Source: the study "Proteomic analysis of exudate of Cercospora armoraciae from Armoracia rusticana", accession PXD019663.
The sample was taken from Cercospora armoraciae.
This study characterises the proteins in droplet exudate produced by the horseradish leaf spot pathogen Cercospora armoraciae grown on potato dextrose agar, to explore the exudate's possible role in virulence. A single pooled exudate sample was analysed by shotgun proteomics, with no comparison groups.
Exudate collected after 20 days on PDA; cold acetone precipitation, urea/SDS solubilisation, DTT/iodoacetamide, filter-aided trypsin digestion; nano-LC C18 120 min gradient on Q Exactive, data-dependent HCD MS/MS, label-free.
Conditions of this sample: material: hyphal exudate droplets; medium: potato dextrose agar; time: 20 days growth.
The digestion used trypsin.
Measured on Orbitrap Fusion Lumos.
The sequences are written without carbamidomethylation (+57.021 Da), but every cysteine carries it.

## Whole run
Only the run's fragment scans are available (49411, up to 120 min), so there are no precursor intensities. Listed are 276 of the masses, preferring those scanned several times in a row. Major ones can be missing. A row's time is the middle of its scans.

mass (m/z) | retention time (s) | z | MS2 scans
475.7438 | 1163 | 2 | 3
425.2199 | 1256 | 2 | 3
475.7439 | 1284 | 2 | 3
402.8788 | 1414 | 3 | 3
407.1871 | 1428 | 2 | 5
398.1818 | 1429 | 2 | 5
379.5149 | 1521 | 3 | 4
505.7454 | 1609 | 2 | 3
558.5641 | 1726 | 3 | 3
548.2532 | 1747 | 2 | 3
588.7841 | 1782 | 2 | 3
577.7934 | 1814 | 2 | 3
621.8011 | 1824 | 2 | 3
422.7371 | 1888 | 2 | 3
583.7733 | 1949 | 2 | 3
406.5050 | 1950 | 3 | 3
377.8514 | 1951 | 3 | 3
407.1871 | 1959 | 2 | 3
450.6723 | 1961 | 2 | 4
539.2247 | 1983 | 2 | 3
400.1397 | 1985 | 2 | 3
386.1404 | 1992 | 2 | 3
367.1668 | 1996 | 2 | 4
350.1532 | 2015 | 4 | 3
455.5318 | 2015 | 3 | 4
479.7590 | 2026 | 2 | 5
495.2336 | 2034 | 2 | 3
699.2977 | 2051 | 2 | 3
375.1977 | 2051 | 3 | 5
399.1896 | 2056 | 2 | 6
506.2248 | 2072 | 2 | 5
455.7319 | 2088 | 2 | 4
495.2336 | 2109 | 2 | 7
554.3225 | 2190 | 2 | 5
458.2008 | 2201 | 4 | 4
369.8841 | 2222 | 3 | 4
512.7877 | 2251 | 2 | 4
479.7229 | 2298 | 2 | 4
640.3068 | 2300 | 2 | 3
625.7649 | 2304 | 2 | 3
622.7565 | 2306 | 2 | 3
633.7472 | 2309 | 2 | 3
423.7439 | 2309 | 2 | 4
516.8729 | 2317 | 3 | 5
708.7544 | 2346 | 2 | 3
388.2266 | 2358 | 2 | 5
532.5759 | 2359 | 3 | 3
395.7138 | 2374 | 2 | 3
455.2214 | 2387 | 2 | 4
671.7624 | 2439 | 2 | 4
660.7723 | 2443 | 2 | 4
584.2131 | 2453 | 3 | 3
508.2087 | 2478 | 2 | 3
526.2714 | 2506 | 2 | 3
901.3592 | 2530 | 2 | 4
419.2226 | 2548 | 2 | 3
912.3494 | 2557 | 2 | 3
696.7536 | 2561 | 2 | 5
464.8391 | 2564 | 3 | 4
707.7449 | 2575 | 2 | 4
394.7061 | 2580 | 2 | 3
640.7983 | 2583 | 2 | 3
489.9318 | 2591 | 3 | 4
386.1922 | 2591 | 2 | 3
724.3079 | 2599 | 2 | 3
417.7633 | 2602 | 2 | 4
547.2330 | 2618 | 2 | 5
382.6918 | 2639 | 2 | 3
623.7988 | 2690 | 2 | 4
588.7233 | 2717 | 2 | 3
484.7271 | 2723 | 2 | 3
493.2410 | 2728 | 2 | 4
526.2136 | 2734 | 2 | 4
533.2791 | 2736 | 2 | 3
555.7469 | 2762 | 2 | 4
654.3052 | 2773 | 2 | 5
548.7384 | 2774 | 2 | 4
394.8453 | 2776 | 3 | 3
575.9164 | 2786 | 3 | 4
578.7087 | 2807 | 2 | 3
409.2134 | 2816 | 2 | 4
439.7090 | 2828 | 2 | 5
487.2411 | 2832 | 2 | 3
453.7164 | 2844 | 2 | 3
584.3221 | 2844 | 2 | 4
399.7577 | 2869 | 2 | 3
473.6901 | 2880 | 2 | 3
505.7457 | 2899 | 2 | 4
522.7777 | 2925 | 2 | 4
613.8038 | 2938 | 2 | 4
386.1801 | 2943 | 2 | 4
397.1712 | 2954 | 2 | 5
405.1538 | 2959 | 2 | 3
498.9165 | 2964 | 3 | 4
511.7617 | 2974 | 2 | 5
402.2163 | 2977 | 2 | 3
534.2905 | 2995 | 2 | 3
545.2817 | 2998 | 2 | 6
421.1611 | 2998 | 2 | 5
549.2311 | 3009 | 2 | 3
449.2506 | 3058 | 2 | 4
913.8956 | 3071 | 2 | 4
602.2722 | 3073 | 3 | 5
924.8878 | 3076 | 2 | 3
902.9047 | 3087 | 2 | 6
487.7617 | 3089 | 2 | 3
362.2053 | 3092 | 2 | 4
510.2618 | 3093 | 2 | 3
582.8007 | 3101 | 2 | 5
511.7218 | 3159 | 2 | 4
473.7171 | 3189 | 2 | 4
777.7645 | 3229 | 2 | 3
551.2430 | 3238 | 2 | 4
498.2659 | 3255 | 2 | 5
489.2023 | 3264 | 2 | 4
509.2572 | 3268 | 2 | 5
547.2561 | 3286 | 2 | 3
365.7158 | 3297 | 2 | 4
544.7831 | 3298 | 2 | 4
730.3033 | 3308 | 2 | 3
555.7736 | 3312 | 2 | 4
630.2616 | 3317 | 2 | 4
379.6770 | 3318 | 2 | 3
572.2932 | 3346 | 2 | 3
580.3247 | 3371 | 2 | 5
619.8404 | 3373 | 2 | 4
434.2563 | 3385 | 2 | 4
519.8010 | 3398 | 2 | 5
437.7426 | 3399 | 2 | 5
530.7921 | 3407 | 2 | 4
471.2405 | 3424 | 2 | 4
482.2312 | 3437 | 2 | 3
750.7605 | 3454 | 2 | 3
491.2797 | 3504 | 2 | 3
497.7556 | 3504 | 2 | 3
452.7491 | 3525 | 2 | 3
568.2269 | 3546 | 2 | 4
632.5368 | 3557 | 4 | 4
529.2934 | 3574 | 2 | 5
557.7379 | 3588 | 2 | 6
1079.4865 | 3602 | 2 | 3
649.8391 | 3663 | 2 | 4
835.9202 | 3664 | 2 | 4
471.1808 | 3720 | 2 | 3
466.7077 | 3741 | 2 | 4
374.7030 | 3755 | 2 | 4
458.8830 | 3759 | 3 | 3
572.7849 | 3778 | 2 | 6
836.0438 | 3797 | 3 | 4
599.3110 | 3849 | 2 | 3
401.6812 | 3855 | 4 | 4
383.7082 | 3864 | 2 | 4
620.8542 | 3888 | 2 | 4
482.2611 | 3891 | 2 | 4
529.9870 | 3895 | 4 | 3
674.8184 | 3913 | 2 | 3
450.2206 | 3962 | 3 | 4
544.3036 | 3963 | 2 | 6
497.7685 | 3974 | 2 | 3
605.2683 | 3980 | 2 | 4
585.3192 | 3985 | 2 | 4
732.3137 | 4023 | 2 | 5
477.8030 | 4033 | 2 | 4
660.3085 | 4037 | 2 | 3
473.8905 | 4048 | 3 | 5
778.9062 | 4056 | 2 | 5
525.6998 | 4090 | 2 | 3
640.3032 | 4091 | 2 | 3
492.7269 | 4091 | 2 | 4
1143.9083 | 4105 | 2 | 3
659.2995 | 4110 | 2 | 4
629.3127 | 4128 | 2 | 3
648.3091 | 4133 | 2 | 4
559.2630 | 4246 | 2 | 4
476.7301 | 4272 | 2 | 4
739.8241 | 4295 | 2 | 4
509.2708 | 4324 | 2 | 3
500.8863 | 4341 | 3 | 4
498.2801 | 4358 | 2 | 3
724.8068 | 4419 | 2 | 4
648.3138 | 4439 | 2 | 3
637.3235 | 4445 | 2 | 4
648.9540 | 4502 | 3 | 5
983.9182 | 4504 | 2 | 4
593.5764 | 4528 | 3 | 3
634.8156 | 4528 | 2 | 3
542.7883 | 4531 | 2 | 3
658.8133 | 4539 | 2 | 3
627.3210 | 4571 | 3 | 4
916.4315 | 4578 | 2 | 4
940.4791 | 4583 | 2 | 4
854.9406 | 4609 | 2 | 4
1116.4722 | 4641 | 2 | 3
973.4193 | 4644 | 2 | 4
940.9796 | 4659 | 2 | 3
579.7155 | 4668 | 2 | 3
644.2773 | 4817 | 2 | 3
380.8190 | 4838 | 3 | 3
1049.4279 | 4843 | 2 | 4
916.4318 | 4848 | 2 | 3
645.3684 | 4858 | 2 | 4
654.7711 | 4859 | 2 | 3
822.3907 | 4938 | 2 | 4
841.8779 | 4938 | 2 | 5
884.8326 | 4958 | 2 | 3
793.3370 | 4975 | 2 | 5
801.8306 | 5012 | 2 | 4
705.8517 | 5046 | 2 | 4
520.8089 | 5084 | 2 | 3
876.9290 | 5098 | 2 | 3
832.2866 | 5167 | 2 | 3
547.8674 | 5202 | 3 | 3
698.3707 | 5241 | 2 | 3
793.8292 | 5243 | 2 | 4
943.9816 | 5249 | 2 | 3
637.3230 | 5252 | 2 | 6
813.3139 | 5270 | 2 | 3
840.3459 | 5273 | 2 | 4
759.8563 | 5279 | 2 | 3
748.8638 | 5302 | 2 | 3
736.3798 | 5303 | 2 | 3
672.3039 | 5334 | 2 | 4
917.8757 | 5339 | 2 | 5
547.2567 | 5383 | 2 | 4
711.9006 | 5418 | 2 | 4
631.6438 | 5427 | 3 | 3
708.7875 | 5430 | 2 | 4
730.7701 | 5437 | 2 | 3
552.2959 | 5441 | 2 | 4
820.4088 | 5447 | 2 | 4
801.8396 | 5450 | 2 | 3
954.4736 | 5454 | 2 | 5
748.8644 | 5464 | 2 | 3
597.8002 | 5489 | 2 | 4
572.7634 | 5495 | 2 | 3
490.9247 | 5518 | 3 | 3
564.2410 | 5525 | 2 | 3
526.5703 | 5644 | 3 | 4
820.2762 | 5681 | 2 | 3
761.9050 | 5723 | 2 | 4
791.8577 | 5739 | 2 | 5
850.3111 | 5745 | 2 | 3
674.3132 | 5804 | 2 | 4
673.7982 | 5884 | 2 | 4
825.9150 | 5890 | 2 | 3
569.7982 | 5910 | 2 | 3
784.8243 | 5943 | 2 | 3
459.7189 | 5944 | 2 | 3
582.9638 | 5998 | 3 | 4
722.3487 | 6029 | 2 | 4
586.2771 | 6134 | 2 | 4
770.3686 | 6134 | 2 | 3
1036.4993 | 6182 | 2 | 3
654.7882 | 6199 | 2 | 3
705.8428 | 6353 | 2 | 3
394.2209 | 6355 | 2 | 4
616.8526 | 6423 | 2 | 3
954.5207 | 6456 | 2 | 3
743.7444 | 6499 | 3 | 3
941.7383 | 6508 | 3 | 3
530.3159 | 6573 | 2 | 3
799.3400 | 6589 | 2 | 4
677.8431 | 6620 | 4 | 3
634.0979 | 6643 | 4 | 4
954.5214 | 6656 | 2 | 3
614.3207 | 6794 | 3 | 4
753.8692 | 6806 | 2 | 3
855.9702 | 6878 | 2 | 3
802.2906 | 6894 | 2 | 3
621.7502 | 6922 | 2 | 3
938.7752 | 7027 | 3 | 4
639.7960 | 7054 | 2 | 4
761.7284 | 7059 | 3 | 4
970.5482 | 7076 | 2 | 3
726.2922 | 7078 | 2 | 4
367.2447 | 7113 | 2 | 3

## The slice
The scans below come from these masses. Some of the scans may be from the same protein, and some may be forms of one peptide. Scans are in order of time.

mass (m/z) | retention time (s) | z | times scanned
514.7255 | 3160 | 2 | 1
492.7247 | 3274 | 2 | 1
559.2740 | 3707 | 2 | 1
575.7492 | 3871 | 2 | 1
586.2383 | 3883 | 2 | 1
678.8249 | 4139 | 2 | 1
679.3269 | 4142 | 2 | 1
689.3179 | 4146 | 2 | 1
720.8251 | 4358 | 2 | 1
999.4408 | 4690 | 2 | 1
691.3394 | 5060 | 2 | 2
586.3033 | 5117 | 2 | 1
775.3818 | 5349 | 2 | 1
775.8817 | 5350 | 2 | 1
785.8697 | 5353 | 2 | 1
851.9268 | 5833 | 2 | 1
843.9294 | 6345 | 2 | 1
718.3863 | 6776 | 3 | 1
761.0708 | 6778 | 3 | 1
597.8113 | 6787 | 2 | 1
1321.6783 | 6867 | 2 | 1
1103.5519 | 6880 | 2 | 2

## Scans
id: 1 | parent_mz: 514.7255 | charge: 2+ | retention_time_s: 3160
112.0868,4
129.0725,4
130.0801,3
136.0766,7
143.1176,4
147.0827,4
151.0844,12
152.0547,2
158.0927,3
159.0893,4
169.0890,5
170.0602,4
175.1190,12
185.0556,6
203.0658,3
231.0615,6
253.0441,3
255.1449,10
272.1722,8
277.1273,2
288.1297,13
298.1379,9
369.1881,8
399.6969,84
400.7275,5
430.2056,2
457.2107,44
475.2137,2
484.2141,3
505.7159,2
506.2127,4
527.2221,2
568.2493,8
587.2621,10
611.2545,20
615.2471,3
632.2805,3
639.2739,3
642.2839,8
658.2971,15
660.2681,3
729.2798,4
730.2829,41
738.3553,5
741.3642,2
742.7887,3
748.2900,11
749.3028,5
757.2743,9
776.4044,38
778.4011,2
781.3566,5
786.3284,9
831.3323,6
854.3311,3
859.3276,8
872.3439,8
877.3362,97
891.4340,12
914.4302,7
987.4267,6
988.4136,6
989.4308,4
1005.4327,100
Best hit: DDGLGYNPR plus a sodium ion in place of a proton (+21.982 Da), site not determined
Est. probability: 90%
Source protein: Tyrosinase copper-binding domain-containing protein (CB0940_05543, A0A2G5HZD7, Cercospora beticola)
Annotation:
112.0868 R-NH3 immonium
136.0766 Y immonium
158.0927 y1-NH3
175.1190 y1
253.0441 b2
255.1449 y2-NH3
272.1722 y2
369.1881 y3-NH3
505.7159 parent-H2O^2+
506.2127 parent-NH3^2+
729.2798 a7
757.2743 b7
776.4044 y7
854.3311 b8
891.4340 y8

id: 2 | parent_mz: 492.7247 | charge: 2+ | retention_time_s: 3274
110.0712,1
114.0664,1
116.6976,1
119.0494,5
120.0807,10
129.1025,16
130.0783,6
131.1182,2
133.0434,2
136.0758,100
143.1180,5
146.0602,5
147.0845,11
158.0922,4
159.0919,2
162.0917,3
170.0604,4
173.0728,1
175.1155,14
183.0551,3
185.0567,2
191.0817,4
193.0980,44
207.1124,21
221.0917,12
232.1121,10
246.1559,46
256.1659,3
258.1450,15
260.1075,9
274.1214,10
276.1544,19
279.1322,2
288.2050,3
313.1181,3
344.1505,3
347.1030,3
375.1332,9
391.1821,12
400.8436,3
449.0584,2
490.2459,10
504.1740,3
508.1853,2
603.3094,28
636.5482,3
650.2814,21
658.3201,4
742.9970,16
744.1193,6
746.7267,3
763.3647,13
Best hit: GYICVDEK with an M+1 precursor
Est. probability: 90%
Source protein: Secreted protein (RHO25_005404, A0ABZ0NMS0, Cercospora beticola)
Annotation:
129.1025 y1-H2O
133.0434 C(cam) immonium
136.0758 Y immonium
193.0980 a2
221.0917 b2
232.1121 internal-CV-CO
258.1450 y2-H2O
260.1075 internal-CV
274.1214 internal-IC
276.1544 y2
375.1332 internal-CVD
391.1821 y3
490.2459 y4
504.1740 internal-CVDE
650.2814 y5
763.3647 y6

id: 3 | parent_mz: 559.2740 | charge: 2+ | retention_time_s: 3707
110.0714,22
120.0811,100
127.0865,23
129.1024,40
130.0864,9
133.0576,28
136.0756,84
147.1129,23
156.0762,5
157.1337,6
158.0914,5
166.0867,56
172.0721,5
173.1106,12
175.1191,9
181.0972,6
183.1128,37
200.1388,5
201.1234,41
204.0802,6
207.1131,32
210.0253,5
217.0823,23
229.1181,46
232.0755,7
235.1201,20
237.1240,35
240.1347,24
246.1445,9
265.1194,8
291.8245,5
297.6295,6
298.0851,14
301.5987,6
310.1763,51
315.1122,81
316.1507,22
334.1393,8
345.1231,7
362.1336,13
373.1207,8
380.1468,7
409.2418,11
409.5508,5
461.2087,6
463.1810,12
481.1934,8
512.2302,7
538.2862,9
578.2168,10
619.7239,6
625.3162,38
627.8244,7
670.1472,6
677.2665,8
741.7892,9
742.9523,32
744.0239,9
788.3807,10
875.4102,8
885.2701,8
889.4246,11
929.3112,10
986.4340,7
Best hit: LDTYSEVYK
Est. probability: 99%
Source protein: 40S ribosomal protein S7 (CKM354_000369900, A0A9P3CCL7, Cercospora kikuchii)
Annotation:
129.1024 y1-H2O
130.0864 y1-NH3
136.0756 Y immonium
147.1129 y1
201.1234 a2
229.1181 b2
310.1763 y2
316.1507 internal-SEV
362.1336 internal-DTY-H2O
380.1468 internal-DTY
409.2418 y3
481.1934 internal-TYSE
538.2862 y4
625.3162 y5
788.3807 y6
889.4246 y7
986.4340 y8-H2O

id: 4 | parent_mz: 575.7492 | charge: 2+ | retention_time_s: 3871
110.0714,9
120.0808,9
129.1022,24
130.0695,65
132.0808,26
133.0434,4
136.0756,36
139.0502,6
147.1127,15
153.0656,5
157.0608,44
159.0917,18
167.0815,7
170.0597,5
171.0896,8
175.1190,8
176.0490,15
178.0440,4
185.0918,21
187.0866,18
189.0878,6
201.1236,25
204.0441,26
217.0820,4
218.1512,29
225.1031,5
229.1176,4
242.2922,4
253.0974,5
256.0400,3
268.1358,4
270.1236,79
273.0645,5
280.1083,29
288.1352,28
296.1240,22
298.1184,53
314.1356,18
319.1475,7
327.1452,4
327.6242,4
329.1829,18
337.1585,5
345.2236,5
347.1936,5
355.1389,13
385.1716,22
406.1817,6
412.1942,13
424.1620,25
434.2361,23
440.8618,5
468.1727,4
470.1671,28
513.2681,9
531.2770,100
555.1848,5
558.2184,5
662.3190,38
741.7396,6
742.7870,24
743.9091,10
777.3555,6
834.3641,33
Best hit: EWGDMPSEAK with an M+1 precursor
Est. probability: 99%
Source protein: Tyrosinase copper-binding domain-containing protein (CB0940_05543, A0A2G5HZD7, Cercospora beticola)
Annotation:
129.1022 y1-H2O
147.1127 y1
159.0917 W immonium
201.1236 y2-NH3
218.1512 y2
288.1352 a2
296.1240 internal-PSE-H2O
298.1184 b2-H2O
314.1356 internal-PSE
329.1829 y3-H2O
347.1936 y3
355.1389 b3-H2O
385.1716 internal-PSEA
470.1671 b4-H2O
513.2681 y5-H2O
531.2770 y5
662.3190 y6
777.3555 y7
834.3641 y8

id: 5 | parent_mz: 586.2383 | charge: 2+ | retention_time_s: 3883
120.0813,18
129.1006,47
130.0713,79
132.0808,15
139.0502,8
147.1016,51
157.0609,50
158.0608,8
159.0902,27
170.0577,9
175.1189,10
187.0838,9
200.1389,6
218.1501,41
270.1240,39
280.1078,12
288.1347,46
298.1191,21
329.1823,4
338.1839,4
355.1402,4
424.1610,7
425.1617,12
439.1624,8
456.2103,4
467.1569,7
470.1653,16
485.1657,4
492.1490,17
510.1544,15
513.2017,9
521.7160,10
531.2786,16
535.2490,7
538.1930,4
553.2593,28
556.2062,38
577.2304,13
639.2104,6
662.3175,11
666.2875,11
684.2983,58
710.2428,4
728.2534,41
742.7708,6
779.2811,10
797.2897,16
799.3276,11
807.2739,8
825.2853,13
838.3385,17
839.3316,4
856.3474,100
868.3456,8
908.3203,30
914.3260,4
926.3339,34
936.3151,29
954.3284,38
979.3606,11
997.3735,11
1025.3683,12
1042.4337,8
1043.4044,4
Best hit: EWGDMPSEAK + a sodium ion in place of a proton (+21.982 Da) (site open)
Est. probability: 90%
Source protein: Tyrosinase copper-binding domain-containing protein (CB0940_05543, A0A2G5HZD7, Cercospora beticola)
Annotation:
129.1006 y1-H2O
159.0902 W immonium
200.1389 y2-H2O
218.1501 y2
288.1347 a2
298.1191 b2-H2O
329.1823 y3-H2O
355.1402 b3-H2O
492.1490 b4-H2O
510.1544 b4
513.2017 y9-NH3^2+
521.7160 y9^2+
531.2786 y5
577.2304 parent-H2O^2+
662.3175 y6
797.2897 a7
799.3276 y7
807.2739 b7-H2O
825.2853 b7
838.3385 y8-H2O
856.3474 y8
926.3339 a8
936.3151 b8-H2O
954.3284 b8
997.3735 a9
1025.3683 b9
1042.4337 y9

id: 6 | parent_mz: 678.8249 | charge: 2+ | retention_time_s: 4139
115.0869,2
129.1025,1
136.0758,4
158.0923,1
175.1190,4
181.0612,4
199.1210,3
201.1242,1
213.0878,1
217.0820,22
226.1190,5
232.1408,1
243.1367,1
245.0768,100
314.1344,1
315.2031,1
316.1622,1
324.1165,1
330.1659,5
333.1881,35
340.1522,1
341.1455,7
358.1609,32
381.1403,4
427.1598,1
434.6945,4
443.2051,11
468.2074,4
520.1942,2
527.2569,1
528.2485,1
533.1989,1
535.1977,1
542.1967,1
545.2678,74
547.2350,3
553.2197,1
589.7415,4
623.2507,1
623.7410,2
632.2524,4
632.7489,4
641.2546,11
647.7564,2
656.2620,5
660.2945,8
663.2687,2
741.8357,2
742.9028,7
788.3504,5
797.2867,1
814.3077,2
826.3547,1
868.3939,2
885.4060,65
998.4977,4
Best hit: DELLPQDPDTGR with an M+1 precursor
Est. probability: 99%
Source protein: NADH:ubiquinone oxidoreductase intermediate-associated protein 30 domain-containing protein (CKM354_000330800, A0A9P3FDL5, Cercospora kikuchii)
Annotation:
158.0923 y1-NH3
175.1190 y1
213.0878 internal-DP
217.0820 a2
226.1190 internal-PQ
232.1408 y2
245.0768 b2
314.1344 internal-PDT
316.1622 y3-NH3
330.1659 a3
333.1881 y3
340.1522 b3-H2O
341.1455 internal-PQD
358.1609 b3
434.6945 y8-NH3^2+
443.2051 y8^2+
527.2569 y5-H2O
545.2678 y5
660.2945 y6
788.3504 y7
885.4060 y8
998.4977 y9

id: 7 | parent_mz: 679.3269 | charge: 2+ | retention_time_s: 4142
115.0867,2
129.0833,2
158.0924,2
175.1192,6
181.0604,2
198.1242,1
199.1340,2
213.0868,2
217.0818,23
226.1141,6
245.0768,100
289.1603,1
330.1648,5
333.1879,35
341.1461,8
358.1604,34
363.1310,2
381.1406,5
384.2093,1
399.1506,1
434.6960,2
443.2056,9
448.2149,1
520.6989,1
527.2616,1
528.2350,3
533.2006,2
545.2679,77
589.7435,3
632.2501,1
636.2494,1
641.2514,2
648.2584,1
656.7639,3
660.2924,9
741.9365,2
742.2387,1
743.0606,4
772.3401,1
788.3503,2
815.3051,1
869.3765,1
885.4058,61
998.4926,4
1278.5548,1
Best hit: DELLPQDPDTGR with an M+2 precursor
Est. probability: 99%
Source protein: NADH:ubiquinone oxidoreductase intermediate-associated protein 30 domain-containing protein (CKM354_000330800, A0A9P3FDL5, Cercospora kikuchii)
Annotation:
158.0924 y1-NH3
175.1192 y1
213.0868 internal-DP
217.0818 a2
245.0768 b2
330.1648 a3
333.1879 y3
341.1461 internal-PQD
358.1604 b3
434.6960 y8-NH3^2+
443.2056 y8^2+
448.2149 y4
527.2616 y5-H2O
545.2679 y5
660.2924 y6
788.3503 y7
885.4058 y8
998.4926 y9

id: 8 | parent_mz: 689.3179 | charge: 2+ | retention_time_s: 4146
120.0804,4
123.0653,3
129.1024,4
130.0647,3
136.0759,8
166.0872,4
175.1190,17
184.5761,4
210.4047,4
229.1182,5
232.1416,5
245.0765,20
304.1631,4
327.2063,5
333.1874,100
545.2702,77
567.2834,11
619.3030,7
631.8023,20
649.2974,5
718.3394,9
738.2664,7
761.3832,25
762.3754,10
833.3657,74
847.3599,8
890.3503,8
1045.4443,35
Best hit: DELLPQDPDTGR, carrying a sodium ion in place of a proton (+21.982 Da) at an undetermined site
Est. probability: 90%
Source protein: NADH:ubiquinone oxidoreductase intermediate-associated protein 30 domain-containing protein (CKM354_000330800, A0A9P3FDL5, Cercospora kikuchii)
Annotation:
175.1190 y1
232.1416 y2
245.0765 b2
333.1874 y3
545.2702 y5
567.2834 y10^2+
631.8023 y11^2+
833.3657 b7
1045.4443 b9

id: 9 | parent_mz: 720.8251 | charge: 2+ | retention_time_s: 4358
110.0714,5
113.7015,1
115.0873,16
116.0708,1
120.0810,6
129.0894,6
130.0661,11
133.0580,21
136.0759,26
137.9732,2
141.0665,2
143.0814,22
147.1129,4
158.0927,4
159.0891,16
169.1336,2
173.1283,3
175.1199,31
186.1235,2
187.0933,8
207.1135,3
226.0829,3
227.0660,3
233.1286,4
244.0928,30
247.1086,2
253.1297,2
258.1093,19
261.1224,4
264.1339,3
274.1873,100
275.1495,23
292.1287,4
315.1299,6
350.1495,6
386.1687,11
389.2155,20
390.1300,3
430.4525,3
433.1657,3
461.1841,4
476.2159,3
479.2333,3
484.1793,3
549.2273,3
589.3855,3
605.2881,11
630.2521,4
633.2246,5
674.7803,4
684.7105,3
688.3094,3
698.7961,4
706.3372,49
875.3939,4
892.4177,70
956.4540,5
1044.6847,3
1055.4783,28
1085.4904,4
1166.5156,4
Best hit: AADQYWTTN[Deamidated]DVR
Est. probability: 98%
Source protein: tyrosinase (CKM354_001163700, A0A9P3D0K0, Cercospora kikuchii)
Annotation:
115.0873 a2
136.0759 Y immonium
143.0814 b2
158.0927 y1-NH3
159.0891 W immonium
175.1199 y1
244.0928 internal-DQ
258.1093 b3
264.1339 internal-QY-CO
274.1873 y2
292.1287 internal-QY
315.1299 internal-ADQ
350.1495 internal-YW
386.1687 b4
389.2155 y3
549.2273 b5
605.2881 y5
706.3372 y6
875.3939 y7-NH3
892.4177 y7
1055.4783 y8
1166.5156 y9-NH3

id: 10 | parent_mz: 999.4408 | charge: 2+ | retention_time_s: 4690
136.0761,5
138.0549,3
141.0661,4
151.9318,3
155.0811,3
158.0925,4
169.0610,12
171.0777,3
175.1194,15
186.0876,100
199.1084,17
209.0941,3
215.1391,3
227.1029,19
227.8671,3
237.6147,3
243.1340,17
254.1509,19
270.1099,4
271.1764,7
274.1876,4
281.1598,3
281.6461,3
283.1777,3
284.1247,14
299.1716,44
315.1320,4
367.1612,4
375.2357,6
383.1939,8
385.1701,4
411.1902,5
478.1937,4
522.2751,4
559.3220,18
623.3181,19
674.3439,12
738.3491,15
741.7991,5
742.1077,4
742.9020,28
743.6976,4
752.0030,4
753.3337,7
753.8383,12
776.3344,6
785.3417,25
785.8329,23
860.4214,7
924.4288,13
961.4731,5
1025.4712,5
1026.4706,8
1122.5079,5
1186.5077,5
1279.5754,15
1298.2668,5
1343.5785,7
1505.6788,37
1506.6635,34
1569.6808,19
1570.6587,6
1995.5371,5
Best hit: ANLEPEGTCTWDTM[Oxidation]TVR with an M+1 precursor
Est. probability: 99%
Source protein: Tyrosinase copper-binding domain-containing protein (CB0940_05543, A0A2G5HZD7, Cercospora beticola)
Annotation:
158.0925 a2
169.0610 b2-NH3
175.1194 y1
186.0876 b2
199.1084 internal-EP-CO
209.0941 internal-EP-H2O
215.1391 internal-LE-CO
227.1029 internal-EP
243.1340 internal-LE
271.1764 a3
274.1876 y2
281.1598 b3-H2O
284.1247 internal-PEG
299.1716 b3
375.2357 y3
385.1701 internal-PEGT
411.1902 b4-NH3
522.2751 y4
559.3220 y5-CH4SO
623.3181 y5
674.3439 y6-CH4SO
738.3491 y6
776.3344 y13-H2O^2+
785.3417 y13^2+
924.4288 y7
961.4731 y8-CH4SO
1025.4712 y8
1026.4706 y8 M+1
1279.5754 y11-CH4SO
1343.5785 y11
1505.6788 y13-CH4SO
1569.6808 y13

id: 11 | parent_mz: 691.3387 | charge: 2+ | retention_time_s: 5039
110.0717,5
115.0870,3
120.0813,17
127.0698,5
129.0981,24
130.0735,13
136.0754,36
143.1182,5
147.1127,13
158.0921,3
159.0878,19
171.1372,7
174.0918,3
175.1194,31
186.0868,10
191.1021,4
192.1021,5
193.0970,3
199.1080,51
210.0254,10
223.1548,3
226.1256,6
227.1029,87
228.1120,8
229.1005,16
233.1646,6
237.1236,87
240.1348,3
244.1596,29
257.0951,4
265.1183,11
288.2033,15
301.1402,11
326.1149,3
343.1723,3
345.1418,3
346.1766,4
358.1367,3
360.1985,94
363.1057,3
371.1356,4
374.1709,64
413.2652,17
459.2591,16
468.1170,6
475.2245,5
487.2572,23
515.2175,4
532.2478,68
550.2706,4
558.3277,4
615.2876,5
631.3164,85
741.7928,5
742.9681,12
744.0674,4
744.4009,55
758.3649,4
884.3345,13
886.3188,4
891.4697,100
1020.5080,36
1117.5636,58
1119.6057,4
Best hit: TYPEFIVGDGQR
Est. probability: 99%
Source protein: tyrosinase (CKM354_001163700, A0A9P3D0K0, Cercospora kikuchii)
Annotation:
120.0813 F immonium
136.0754 Y immonium
158.0921 y1-NH3
175.1194 y1
186.0868 internal-GQ
199.1080 internal-PE-CO
227.1029 internal-PE
237.1236 a2
265.1183 b2
343.1723 y3-NH3
358.1367 internal-GDGQ
360.1985 y3
374.1709 internal-PEF
475.2245 y4
487.2572 internal-PEFI
515.2175 y5-NH3
532.2478 y5
631.3164 y6
744.4009 y7
891.4697 y8
1020.5080 y9
1117.5636 y10

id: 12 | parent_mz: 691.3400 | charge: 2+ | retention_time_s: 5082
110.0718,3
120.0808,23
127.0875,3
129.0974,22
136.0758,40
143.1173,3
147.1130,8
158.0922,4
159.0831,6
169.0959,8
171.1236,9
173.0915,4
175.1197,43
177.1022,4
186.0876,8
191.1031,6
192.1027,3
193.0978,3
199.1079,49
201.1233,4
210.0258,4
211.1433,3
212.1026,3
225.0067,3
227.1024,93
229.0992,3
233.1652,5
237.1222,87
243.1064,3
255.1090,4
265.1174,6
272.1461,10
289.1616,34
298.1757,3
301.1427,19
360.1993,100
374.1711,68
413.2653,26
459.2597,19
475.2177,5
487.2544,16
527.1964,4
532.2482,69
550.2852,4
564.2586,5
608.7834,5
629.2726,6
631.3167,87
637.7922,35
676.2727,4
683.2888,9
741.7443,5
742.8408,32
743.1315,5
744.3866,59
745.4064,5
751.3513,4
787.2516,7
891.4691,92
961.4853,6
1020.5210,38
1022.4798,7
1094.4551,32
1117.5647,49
The same precursor as scan 11. The peaks in common include that scan's y3, y4, y5, y6, y7, y8, y9 and y10.
Best hit: TYPEFIVGDGQR
Est. probability: 99%
Source protein: tyrosinase (CKM354_001163700, A0A9P3D0K0, Cercospora kikuchii)
Annotation:
120.0808 F immonium
136.0758 Y immonium
158.0922 y1-NH3
175.1197 y1
186.0876 internal-GQ
199.1079 internal-PE-CO
227.1024 internal-PE
237.1222 a2
265.1174 b2
360.1993 y3
374.1711 internal-PEF
475.2177 y4
487.2544 internal-PEFI
532.2482 y5
550.2852 y10-H2O^2+
631.3167 y6
744.3866 y7
751.3513 b6
891.4691 y8
1020.5210 y9
1022.4798 b9
1117.5647 y10

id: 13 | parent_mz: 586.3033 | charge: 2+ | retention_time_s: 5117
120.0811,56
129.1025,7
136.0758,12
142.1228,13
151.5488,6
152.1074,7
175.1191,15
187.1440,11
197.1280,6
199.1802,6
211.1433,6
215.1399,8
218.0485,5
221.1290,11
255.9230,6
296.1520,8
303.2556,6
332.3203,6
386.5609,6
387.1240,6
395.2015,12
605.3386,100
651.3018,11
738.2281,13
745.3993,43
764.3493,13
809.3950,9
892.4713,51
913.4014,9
Best hit: LTFGM[Oxidation]PLYGR with an M+1 precursor
Est. probability: 99%
Source protein: chitinase (CKM354_000132300, A0A9P3F8L4, Cercospora kikuchii)
Annotation:
120.0811 F immonium
136.0758 Y immonium
175.1191 y1
187.1440 a2
197.1280 b2-H2O
211.1433 internal-PL
215.1399 b2
395.2015 y3
605.3386 y5
745.3993 y7-CH4SO
809.3950 y7

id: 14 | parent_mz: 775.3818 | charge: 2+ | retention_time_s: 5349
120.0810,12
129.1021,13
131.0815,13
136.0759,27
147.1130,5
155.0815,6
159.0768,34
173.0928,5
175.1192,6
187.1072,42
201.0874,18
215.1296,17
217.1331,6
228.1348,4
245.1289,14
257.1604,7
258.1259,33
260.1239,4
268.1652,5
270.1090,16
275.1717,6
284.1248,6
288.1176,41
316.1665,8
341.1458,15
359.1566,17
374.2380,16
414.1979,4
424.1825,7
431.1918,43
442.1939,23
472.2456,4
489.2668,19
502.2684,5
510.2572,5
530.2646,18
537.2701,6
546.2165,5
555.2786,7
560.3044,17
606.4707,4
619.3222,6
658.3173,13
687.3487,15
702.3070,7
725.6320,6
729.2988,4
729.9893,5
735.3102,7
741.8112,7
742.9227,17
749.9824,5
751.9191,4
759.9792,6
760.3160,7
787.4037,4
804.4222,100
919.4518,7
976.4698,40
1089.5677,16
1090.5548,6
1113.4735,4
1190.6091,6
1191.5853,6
Best hit: TGEATLGDPFADVQK with an M+1 precursor
Est. probability: 99%
Source protein: chitinase (CKM354_000132300, A0A9P3F8L4, Cercospora kikuchii)
Annotation:
120.0810 F immonium
129.1021 y1-H2O
131.0815 a2
147.1130 y1
155.0815 internal-AT-H2O
159.0768 b2
173.0928 internal-AT
201.0874 internal-EA
217.1331 internal-PF-CO
228.1348 internal-VQ
245.1289 internal-PF
257.1604 y2-H2O
260.1239 a3
270.1090 b3-H2O
275.1717 y2
288.1176 b3
316.1665 internal-PFA
341.1458 b4-H2O
359.1566 b4
374.2380 y3
414.1979 internal-ADVQ
431.1918 internal-DPFA
442.1939 b5-H2O
472.2456 y4-NH3
489.2668 y4
530.2646 internal-PFADV
555.2786 b6-H2O
560.3044 y5
658.3173 internal-PFADVQ
787.4037 y7-NH3
804.4222 y7
919.4518 y8
976.4698 y9
1089.5677 y10
1190.6091 y11

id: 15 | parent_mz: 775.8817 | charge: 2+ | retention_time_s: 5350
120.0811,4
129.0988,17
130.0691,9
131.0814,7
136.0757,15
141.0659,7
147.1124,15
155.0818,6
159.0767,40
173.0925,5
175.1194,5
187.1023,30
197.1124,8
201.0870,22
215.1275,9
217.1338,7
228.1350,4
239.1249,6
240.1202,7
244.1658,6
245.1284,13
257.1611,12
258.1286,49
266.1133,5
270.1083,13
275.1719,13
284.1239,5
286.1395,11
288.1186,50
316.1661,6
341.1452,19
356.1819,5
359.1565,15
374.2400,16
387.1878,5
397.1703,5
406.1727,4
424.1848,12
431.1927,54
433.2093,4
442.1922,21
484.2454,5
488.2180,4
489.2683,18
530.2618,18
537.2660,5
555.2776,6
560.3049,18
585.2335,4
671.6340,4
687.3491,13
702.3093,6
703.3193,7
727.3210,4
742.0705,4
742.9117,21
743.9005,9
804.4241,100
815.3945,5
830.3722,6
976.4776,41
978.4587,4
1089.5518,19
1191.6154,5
Best hit: TGEATLGDPFADVQK with an M+2 precursor
Est. probability: 99%
Source protein: chitinase (CKM354_000132300, A0A9P3F8L4, Cercospora kikuchii)
Annotation:
120.0811 F immonium
131.0814 a2
141.0659 b2-H2O
147.1124 y1
155.0818 internal-AT-H2O
159.0767 b2
173.0925 internal-AT
201.0870 internal-EA
217.1338 internal-PF-CO
228.1350 internal-VQ
245.1284 internal-PF
257.1611 y2-H2O
270.1083 b3-H2O
275.1719 y2
286.1395 internal-LGD
288.1186 b3
316.1661 internal-PFA
341.1452 b4-H2O
359.1565 b4
374.2400 y3
387.1878 internal-TLGD
431.1927 internal-DPFA
433.2093 internal-FADV
442.1922 b5-H2O
489.2683 y4
530.2618 internal-PFADV
555.2776 b6-H2O
560.3049 y5
727.3210 b8-H2O
804.4241 y7
976.4776 y9
1089.5518 y10

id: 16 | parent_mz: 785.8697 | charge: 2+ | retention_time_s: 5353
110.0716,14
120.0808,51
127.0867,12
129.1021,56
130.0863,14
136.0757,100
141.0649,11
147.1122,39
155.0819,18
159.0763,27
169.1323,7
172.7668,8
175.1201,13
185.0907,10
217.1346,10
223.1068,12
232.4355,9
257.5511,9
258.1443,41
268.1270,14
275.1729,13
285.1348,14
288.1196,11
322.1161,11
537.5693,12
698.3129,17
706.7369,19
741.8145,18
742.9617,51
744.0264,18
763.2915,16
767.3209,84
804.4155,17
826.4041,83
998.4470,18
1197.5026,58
Best hit: TGEATLGDPFADVQK with a sodium ion in place of a proton (+21.982 Da); the site is not settled
Est. probability: 90%
Source protein: chitinase (CKM354_000132300, A0A9P3F8L4, Cercospora kikuchii)
Annotation:
120.0808 F immonium
129.1021 y1-H2O
130.0863 y1-NH3
141.0649 b2-H2O
147.1122 y1
159.0763 b2
258.1443 y2-NH3
275.1729 y2
288.1196 b3
698.3129 y13-NH3^2+
767.3209 b8
804.4155 y7
998.4470 y9
1197.5026 b12

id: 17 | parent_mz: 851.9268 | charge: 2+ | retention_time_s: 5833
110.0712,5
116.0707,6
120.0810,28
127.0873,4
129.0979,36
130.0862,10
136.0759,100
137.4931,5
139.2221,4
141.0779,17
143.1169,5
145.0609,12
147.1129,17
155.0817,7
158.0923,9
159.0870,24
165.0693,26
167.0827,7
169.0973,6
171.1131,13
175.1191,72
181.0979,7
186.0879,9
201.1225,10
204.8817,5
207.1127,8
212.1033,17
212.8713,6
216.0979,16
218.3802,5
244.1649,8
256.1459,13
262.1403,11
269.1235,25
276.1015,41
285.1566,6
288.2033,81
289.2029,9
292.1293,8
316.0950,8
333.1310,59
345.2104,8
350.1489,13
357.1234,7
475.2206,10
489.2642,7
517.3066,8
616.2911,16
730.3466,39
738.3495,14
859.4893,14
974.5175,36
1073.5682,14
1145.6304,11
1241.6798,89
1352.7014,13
Best hit: NAM[Oxidation]QPAVDETILDLR with an M+1 precursor
Est. probability: 99%
Source protein: Uncharacterized protein (CKM354_000618200, A0A9P3CLZ6, Cercospora kikuchii)
Annotation:
158.0923 a2
175.1191 y1
186.0879 b2
269.1235 b3-CH4SO
288.2033 y2
316.0950 b3-NH3
859.4893 y7
974.5175 y8
1241.6798 y11
1352.7014 y12-NH3

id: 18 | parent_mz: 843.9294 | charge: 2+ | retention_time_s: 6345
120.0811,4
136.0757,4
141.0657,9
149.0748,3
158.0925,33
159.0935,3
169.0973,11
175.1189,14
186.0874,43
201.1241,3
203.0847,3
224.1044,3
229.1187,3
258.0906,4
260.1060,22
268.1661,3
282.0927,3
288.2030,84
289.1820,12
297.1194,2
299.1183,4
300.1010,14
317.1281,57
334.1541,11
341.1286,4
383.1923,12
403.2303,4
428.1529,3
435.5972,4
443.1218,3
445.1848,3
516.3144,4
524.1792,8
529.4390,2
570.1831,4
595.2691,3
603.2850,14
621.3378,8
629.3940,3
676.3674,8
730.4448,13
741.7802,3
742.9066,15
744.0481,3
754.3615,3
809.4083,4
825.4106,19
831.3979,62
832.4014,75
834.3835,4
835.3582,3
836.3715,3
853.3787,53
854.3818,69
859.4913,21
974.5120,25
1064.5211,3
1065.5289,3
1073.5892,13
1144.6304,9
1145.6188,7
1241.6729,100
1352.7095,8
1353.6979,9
Best hit: NAMQPAVDETILDLR with an M+1 precursor
Est. probability: 99%
Source protein: Uncharacterized protein (CKM354_000618200, A0A9P3CLZ6, Cercospora kikuchii)
Annotation:
158.0925 a2
169.0973 internal-PA
175.1189 y1
186.0874 b2
201.1241 internal-LD-CO
203.0847 internal-AM
229.1187 internal-LD
260.1060 internal-MQ
268.1661 internal-PAV
288.2030 y2
299.1183 b3-H2O
300.1010 b3-NH3
317.1281 b3
383.1923 internal-PAVD
403.2303 y3
445.1848 b4
516.3144 y4
595.2691 b6-H2O
621.3378 y11^2+
629.3940 y5
676.3674 y12-H2O^2+
730.4448 y6
859.4913 y7
974.5120 y8
1073.5892 y9
1144.6304 y10
1241.6729 y11
1352.7095 y12-NH3

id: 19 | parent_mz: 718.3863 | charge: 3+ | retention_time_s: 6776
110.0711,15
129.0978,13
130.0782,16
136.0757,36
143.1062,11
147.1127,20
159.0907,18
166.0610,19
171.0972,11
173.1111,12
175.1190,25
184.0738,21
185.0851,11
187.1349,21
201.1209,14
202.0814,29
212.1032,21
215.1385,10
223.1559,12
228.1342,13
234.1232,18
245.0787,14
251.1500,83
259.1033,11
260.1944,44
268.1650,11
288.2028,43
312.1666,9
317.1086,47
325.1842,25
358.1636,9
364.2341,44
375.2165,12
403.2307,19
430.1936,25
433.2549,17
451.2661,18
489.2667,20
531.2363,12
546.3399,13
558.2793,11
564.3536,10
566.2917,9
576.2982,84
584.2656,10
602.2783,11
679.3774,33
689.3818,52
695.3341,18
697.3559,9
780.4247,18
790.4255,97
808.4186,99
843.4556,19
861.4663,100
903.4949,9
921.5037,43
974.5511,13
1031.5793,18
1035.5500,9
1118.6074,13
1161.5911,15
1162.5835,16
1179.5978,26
Best hit: IHLSIDEINSGLATISNDIK
Est. probability: 99%
Source protein: Uncharacterized protein (CKM354_000618200, A0A9P3CLZ6, Cercospora kikuchii)
Annotation:
110.0711 H immonium
147.1127 y1
202.0814 internal-NS
215.1385 internal-TI
223.1559 a2
228.1342 internal-IN
245.0787 internal-DE
251.1500 b2
259.1033 internal-NSG
260.1944 y2
317.1086 internal-SND
358.1636 internal-IDE
364.2341 b3
430.1936 internal-ISND
433.2549 b4-H2O
451.2661 b4
489.2667 y4
546.3399 b5-H2O
564.3536 b5
576.2982 y5
679.3774 b6
689.3818 y6
780.4247 b15-H2O^2+
790.4255 y7
808.4186 b7
843.4556 y8-H2O
861.4663 y8
903.4949 b8-H2O
921.5037 b8
974.5511 y9
1031.5793 y10
1035.5500 b9
1118.6074 y11
1161.5911 b11-H2O
1162.5835 b11-NH3
1179.5978 b11

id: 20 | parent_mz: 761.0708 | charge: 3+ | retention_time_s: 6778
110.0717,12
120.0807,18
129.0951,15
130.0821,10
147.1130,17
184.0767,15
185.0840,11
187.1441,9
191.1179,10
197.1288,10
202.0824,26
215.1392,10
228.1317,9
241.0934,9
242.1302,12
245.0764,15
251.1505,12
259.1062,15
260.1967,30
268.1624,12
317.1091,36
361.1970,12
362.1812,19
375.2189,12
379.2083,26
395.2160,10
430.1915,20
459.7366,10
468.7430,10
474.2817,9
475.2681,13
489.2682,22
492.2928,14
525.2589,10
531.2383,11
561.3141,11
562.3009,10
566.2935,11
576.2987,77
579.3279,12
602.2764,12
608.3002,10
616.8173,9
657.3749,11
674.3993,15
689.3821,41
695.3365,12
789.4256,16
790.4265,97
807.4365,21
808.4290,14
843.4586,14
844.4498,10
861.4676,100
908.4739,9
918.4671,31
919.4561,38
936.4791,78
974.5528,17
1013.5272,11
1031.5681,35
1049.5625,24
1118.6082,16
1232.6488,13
Against scan 19, this peptide measures about 128.05 Da heavier. The peaks in common include scan 19's y4, y5, y6, y7, y8, y9, y10 and y11. Shifted by that mass: that scan's b2 to 379.2083 (b3 here), b3 to 492.2928 (b4 here), b4 to 579.3279 (b5 here), b6 to 807.4365 (b7 here), b7 to 936.4791 (b8 here).
Best hit: QIHLSIDEINSGLATISNDIK
Est. probability: 99%
Source protein: Uncharacterized protein (CKM354_000618200, A0A9P3CLZ6, Cercospora kikuchii)
Annotation:
110.0717 H immonium
147.1130 y1
187.1441 internal-TI-CO
197.1288 internal-TI-H2O
202.0824 internal-NS
215.1392 internal-TI
241.0934 internal-NSG-H2O
245.0764 internal-DE
251.1505 internal-IH
259.1062 internal-NSG
260.1967 y2
317.1091 internal-SND
361.1970 b3-H2O
362.1812 b3-NH3
379.2083 b3
395.2160 b7-H2O^2+
430.1915 internal-ISND
459.7366 b8-H2O^2+
468.7430 b8^2+
474.2817 b4-H2O
475.2681 b4-NH3
489.2682 y4
492.2928 b4
561.3141 b5-H2O
562.3009 b5-NH3
576.2987 y5
579.3279 b5
674.3993 b6-H2O
689.3821 y6
789.4256 b7-H2O
790.4265 y7
807.4365 b7
843.4586 y8-H2O
861.4676 y8
918.4671 b8-H2O
919.4561 b8-NH3
936.4791 b8
974.5528 y9
1031.5681 y10
1049.5625 b9
1118.6082 y11
1232.6488 y12

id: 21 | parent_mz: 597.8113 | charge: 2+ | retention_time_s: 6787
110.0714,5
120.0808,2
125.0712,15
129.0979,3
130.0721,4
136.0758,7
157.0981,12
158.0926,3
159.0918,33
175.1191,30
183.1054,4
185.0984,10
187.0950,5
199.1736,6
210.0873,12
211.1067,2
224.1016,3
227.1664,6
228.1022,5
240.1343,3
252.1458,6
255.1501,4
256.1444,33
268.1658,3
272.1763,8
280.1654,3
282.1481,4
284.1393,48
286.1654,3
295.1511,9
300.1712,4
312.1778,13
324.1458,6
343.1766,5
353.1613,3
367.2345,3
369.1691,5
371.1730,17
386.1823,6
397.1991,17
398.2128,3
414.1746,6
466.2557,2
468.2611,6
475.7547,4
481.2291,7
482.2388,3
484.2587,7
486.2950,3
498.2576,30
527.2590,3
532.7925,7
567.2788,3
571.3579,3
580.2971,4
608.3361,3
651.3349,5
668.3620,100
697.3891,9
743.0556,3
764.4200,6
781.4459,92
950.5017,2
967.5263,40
Best hit: [Carbamyl]-SPWLAVWHR
Est. probability: 90%
Source protein: Tyrosinase copper-binding domain-containing protein (CB0940_05543, A0A2G5HZD7, Cercospora beticola)
Annotation:
110.0714 H immonium
158.0926 y1-NH3
159.0918 W immonium
175.1191 y1
210.0873 b2-H2O
256.1444 internal-PW-CO
272.1763 internal-WL-CO
284.1393 internal-PW
295.1511 y2-NH3
300.1712 internal-WL
312.1778 y2
324.1458 internal-WH
386.1823 a3
414.1746 b3
468.2611 internal-PWLA
475.7547 y7-NH3^2+
481.2291 y3-NH3
498.2576 y3
527.2590 b4
532.7925 y8^2+
651.3349 y5-NH3
668.3620 y5
764.4200 y6-NH3
781.4459 y6
950.5017 y7-NH3
967.5263 y7

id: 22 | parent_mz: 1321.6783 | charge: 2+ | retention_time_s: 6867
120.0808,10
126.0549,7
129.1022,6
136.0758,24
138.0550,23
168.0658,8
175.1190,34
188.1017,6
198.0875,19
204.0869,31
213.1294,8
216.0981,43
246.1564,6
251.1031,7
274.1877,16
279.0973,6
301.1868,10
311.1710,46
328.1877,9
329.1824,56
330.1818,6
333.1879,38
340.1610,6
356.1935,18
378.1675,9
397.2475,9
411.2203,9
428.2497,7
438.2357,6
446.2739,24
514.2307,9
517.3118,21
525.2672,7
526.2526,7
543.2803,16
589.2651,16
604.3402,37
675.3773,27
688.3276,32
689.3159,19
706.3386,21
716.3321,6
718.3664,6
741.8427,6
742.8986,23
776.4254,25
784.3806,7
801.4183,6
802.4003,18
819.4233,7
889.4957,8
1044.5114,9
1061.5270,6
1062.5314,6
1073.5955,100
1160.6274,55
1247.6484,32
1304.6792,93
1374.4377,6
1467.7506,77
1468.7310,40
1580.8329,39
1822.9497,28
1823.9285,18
Best hit: NTIVN[Deamidated]YINQLYGSSPSLTASALSAR with an M+1 precursor
Est. probability: 90%
Source protein: tyrosinase (CKM354_001163700, A0A9P3D0K0, Cercospora kikuchii)
Annotation:
136.0758 Y immonium
175.1190 y1
188.1017 a2
198.0875 b2-H2O
216.0981 b2
246.1564 y2
251.1031 internal-N[Deamidated]Y-CO
279.0973 internal-N[Deamidated]Y
301.1868 a3
311.1710 b3-H2O
328.1877 internal-IVN[Deamidated]
329.1824 b3
333.1879 y3
356.1935 internal-INQ
378.1675 internal-VN[Deamidated]Y
411.2203 b4-NH3
428.2497 b4
446.2739 y4
517.3118 y5
525.2672 b5-H2O
526.2526 b5-NH3
543.2803 b5
604.3402 y6
675.3773 y7
688.3276 b6-H2O
689.3159 b6-NH3
706.3386 b6
776.4254 y8
801.4183 b7-H2O
802.4003 b7-NH3
819.4233 b7
1044.5114 b9-NH3
1061.5270 b9
1062.5314 b9 M+1
1073.5955 y11
1160.6274 y12
1247.6484 y13
1304.6792 y14
1467.7506 y15
1580.8329 y16
1822.9497 y18

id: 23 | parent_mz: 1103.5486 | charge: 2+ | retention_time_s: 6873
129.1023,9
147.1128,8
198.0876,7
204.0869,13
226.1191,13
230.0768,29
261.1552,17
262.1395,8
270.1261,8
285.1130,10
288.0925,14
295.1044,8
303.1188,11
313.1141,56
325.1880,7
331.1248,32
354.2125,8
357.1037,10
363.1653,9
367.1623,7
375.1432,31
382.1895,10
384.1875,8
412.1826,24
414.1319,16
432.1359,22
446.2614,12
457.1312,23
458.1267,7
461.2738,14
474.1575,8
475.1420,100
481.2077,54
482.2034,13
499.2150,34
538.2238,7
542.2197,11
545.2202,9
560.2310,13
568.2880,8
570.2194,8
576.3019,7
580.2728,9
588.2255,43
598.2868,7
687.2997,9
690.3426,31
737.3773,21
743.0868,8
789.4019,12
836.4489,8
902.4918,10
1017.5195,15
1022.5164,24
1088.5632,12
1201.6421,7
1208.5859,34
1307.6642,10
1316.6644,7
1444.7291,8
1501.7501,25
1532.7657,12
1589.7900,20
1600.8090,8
Best hit: DNTVSVGPGAVWGEVYQALDK with an M+1 precursor
Est. probability: 90%
Annotation:
129.1023 y1-H2O
147.1128 y1
226.1191 internal-PGA
230.0768 b2
262.1395 y2
313.1141 b3-H2O
325.1880 internal-PGAV
331.1248 b3
363.1653 internal-YQA
412.1826 b4-H2O
446.2614 y4
499.2150 b5-H2O
568.2880 internal-PGAVWG
598.2868 b6-H2O
737.3773 y6
836.4489 y7
1022.5164 y9
1208.5859 y10
1307.6642 y11
1532.7657 y14
1589.7900 y15

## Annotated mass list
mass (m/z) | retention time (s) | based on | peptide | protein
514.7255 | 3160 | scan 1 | DDGLGYNPR with a sodium ion in place of a proton (+21.982 Da); the site is not settled | Tyrosinase copper-binding domain-containing protein (A0A2G5HZD7)
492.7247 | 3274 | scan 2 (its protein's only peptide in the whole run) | GYICVDEK with an M+1 precursor | Secreted protein (A0ABZ0NMS0) (rests on one peptide)
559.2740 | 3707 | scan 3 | LDTYSEVYK | 40S ribosomal protein S7 (A0A9P3CCL7)
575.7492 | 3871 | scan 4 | EWGDMPSEAK with an M+1 precursor | Tyrosinase copper-binding domain-containing protein (A0A2G5HZD7)
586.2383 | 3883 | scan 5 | EWGDMPSEAK with a sodium ion in place of a proton (+21.982 Da); the site is not settled | Tyrosinase copper-binding domain-containing protein (A0A2G5HZD7)
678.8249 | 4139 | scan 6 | DELLPQDPDTGR with an M+1 precursor | NADH:ubiquinone oxidoreductase intermediate-associated protein 30 domain-containing protein (A0A9P3FDL5)
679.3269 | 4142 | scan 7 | DELLPQDPDTGR with an M+2 precursor | NADH:ubiquinone oxidoreductase intermediate-associated protein 30 domain-containing protein (A0A9P3FDL5)
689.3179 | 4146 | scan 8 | DELLPQDPDTGR, carrying a sodium ion in place of a proton (+21.982 Da) at an undetermined site | NADH:ubiquinone oxidoreductase intermediate-associated protein 30 domain-containing protein (A0A9P3FDL5)
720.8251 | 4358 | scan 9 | AADQYWTTN[Deamidated]DVR | tyrosinase (A0A9P3D0K0)
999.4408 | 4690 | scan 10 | ANLEPEGTCTWDTM[Oxidation]TVR with an M+1 precursor | Tyrosinase copper-binding domain-containing protein (A0A2G5HZD7)
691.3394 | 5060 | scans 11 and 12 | TYPEFIVGDGQR | tyrosinase (A0A9P3D0K0)
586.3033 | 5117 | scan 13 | LTFGM[Oxidation]PLYGR with an M+1 precursor | chitinase (A0A9P3F8L4)
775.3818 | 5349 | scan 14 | TGEATLGDPFADVQK with an M+1 precursor | chitinase (A0A9P3F8L4)
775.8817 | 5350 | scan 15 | TGEATLGDPFADVQK with an M+2 precursor | chitinase (A0A9P3F8L4)
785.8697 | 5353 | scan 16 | TGEATLGDPFADVQK plus a sodium ion in place of a proton (+21.982 Da), site not determined | chitinase (A0A9P3F8L4)
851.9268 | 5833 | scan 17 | NAM[Oxidation]QPAVDETILDLR with an M+1 precursor | Uncharacterized protein (A0A9P3CLZ6)
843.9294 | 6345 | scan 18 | NAMQPAVDETILDLR with an M+1 precursor | Uncharacterized protein (A0A9P3CLZ6)
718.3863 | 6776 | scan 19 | IHLSIDEINSGLATISNDIK | Uncharacterized protein (A0A9P3CLZ6)
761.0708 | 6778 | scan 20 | QIHLSIDEINSGLATISNDIK | Uncharacterized protein (A0A9P3CLZ6)
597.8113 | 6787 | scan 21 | [Carbamyl]-SPWLAVWHR | Tyrosinase copper-binding domain-containing protein (A0A2G5HZD7)
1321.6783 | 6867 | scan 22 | NTIVN[Deamidated]YINQLYGSSPSLTASALSAR with an M+1 precursor | tyrosinase (A0A9P3D0K0)
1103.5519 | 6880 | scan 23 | DNTVSVGPGAVWGEVYQALDK with an M+1 precursor | -

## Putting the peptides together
- Scans 1, 4, 5, 10 and 21: 4 peptides of Tyrosinase copper-binding domain-containing protein (CB0940_05543, A0A2G5HZD7, Cercospora beticola). These scans cover residues 61-77, 79-88, 137-145 and 232-240 of its 388 residues.
- Scans 9, 11, 12 and 22: 3 peptides of tyrosinase (CKM354_001163700, A0A9P3D0K0, Cercospora kikuchii). These scans cover residues 387-398 and 407-443 of its 824 residues.
- Scans 13, 14, 15 and 16: 2 peptides of chitinase (CKM354_000132300, A0A9P3F8L4, Cercospora kikuchii). These scans cover residues 104-118 and 315-324 of its 461 residues.
- Scans 17, 18, 19 and 20: 3 peptides of Uncharacterized protein (CKM354_000618200, A0A9P3CLZ6, Cercospora kikuchii). These scans cover residues 71-91 and 137-151 of its 216 residues.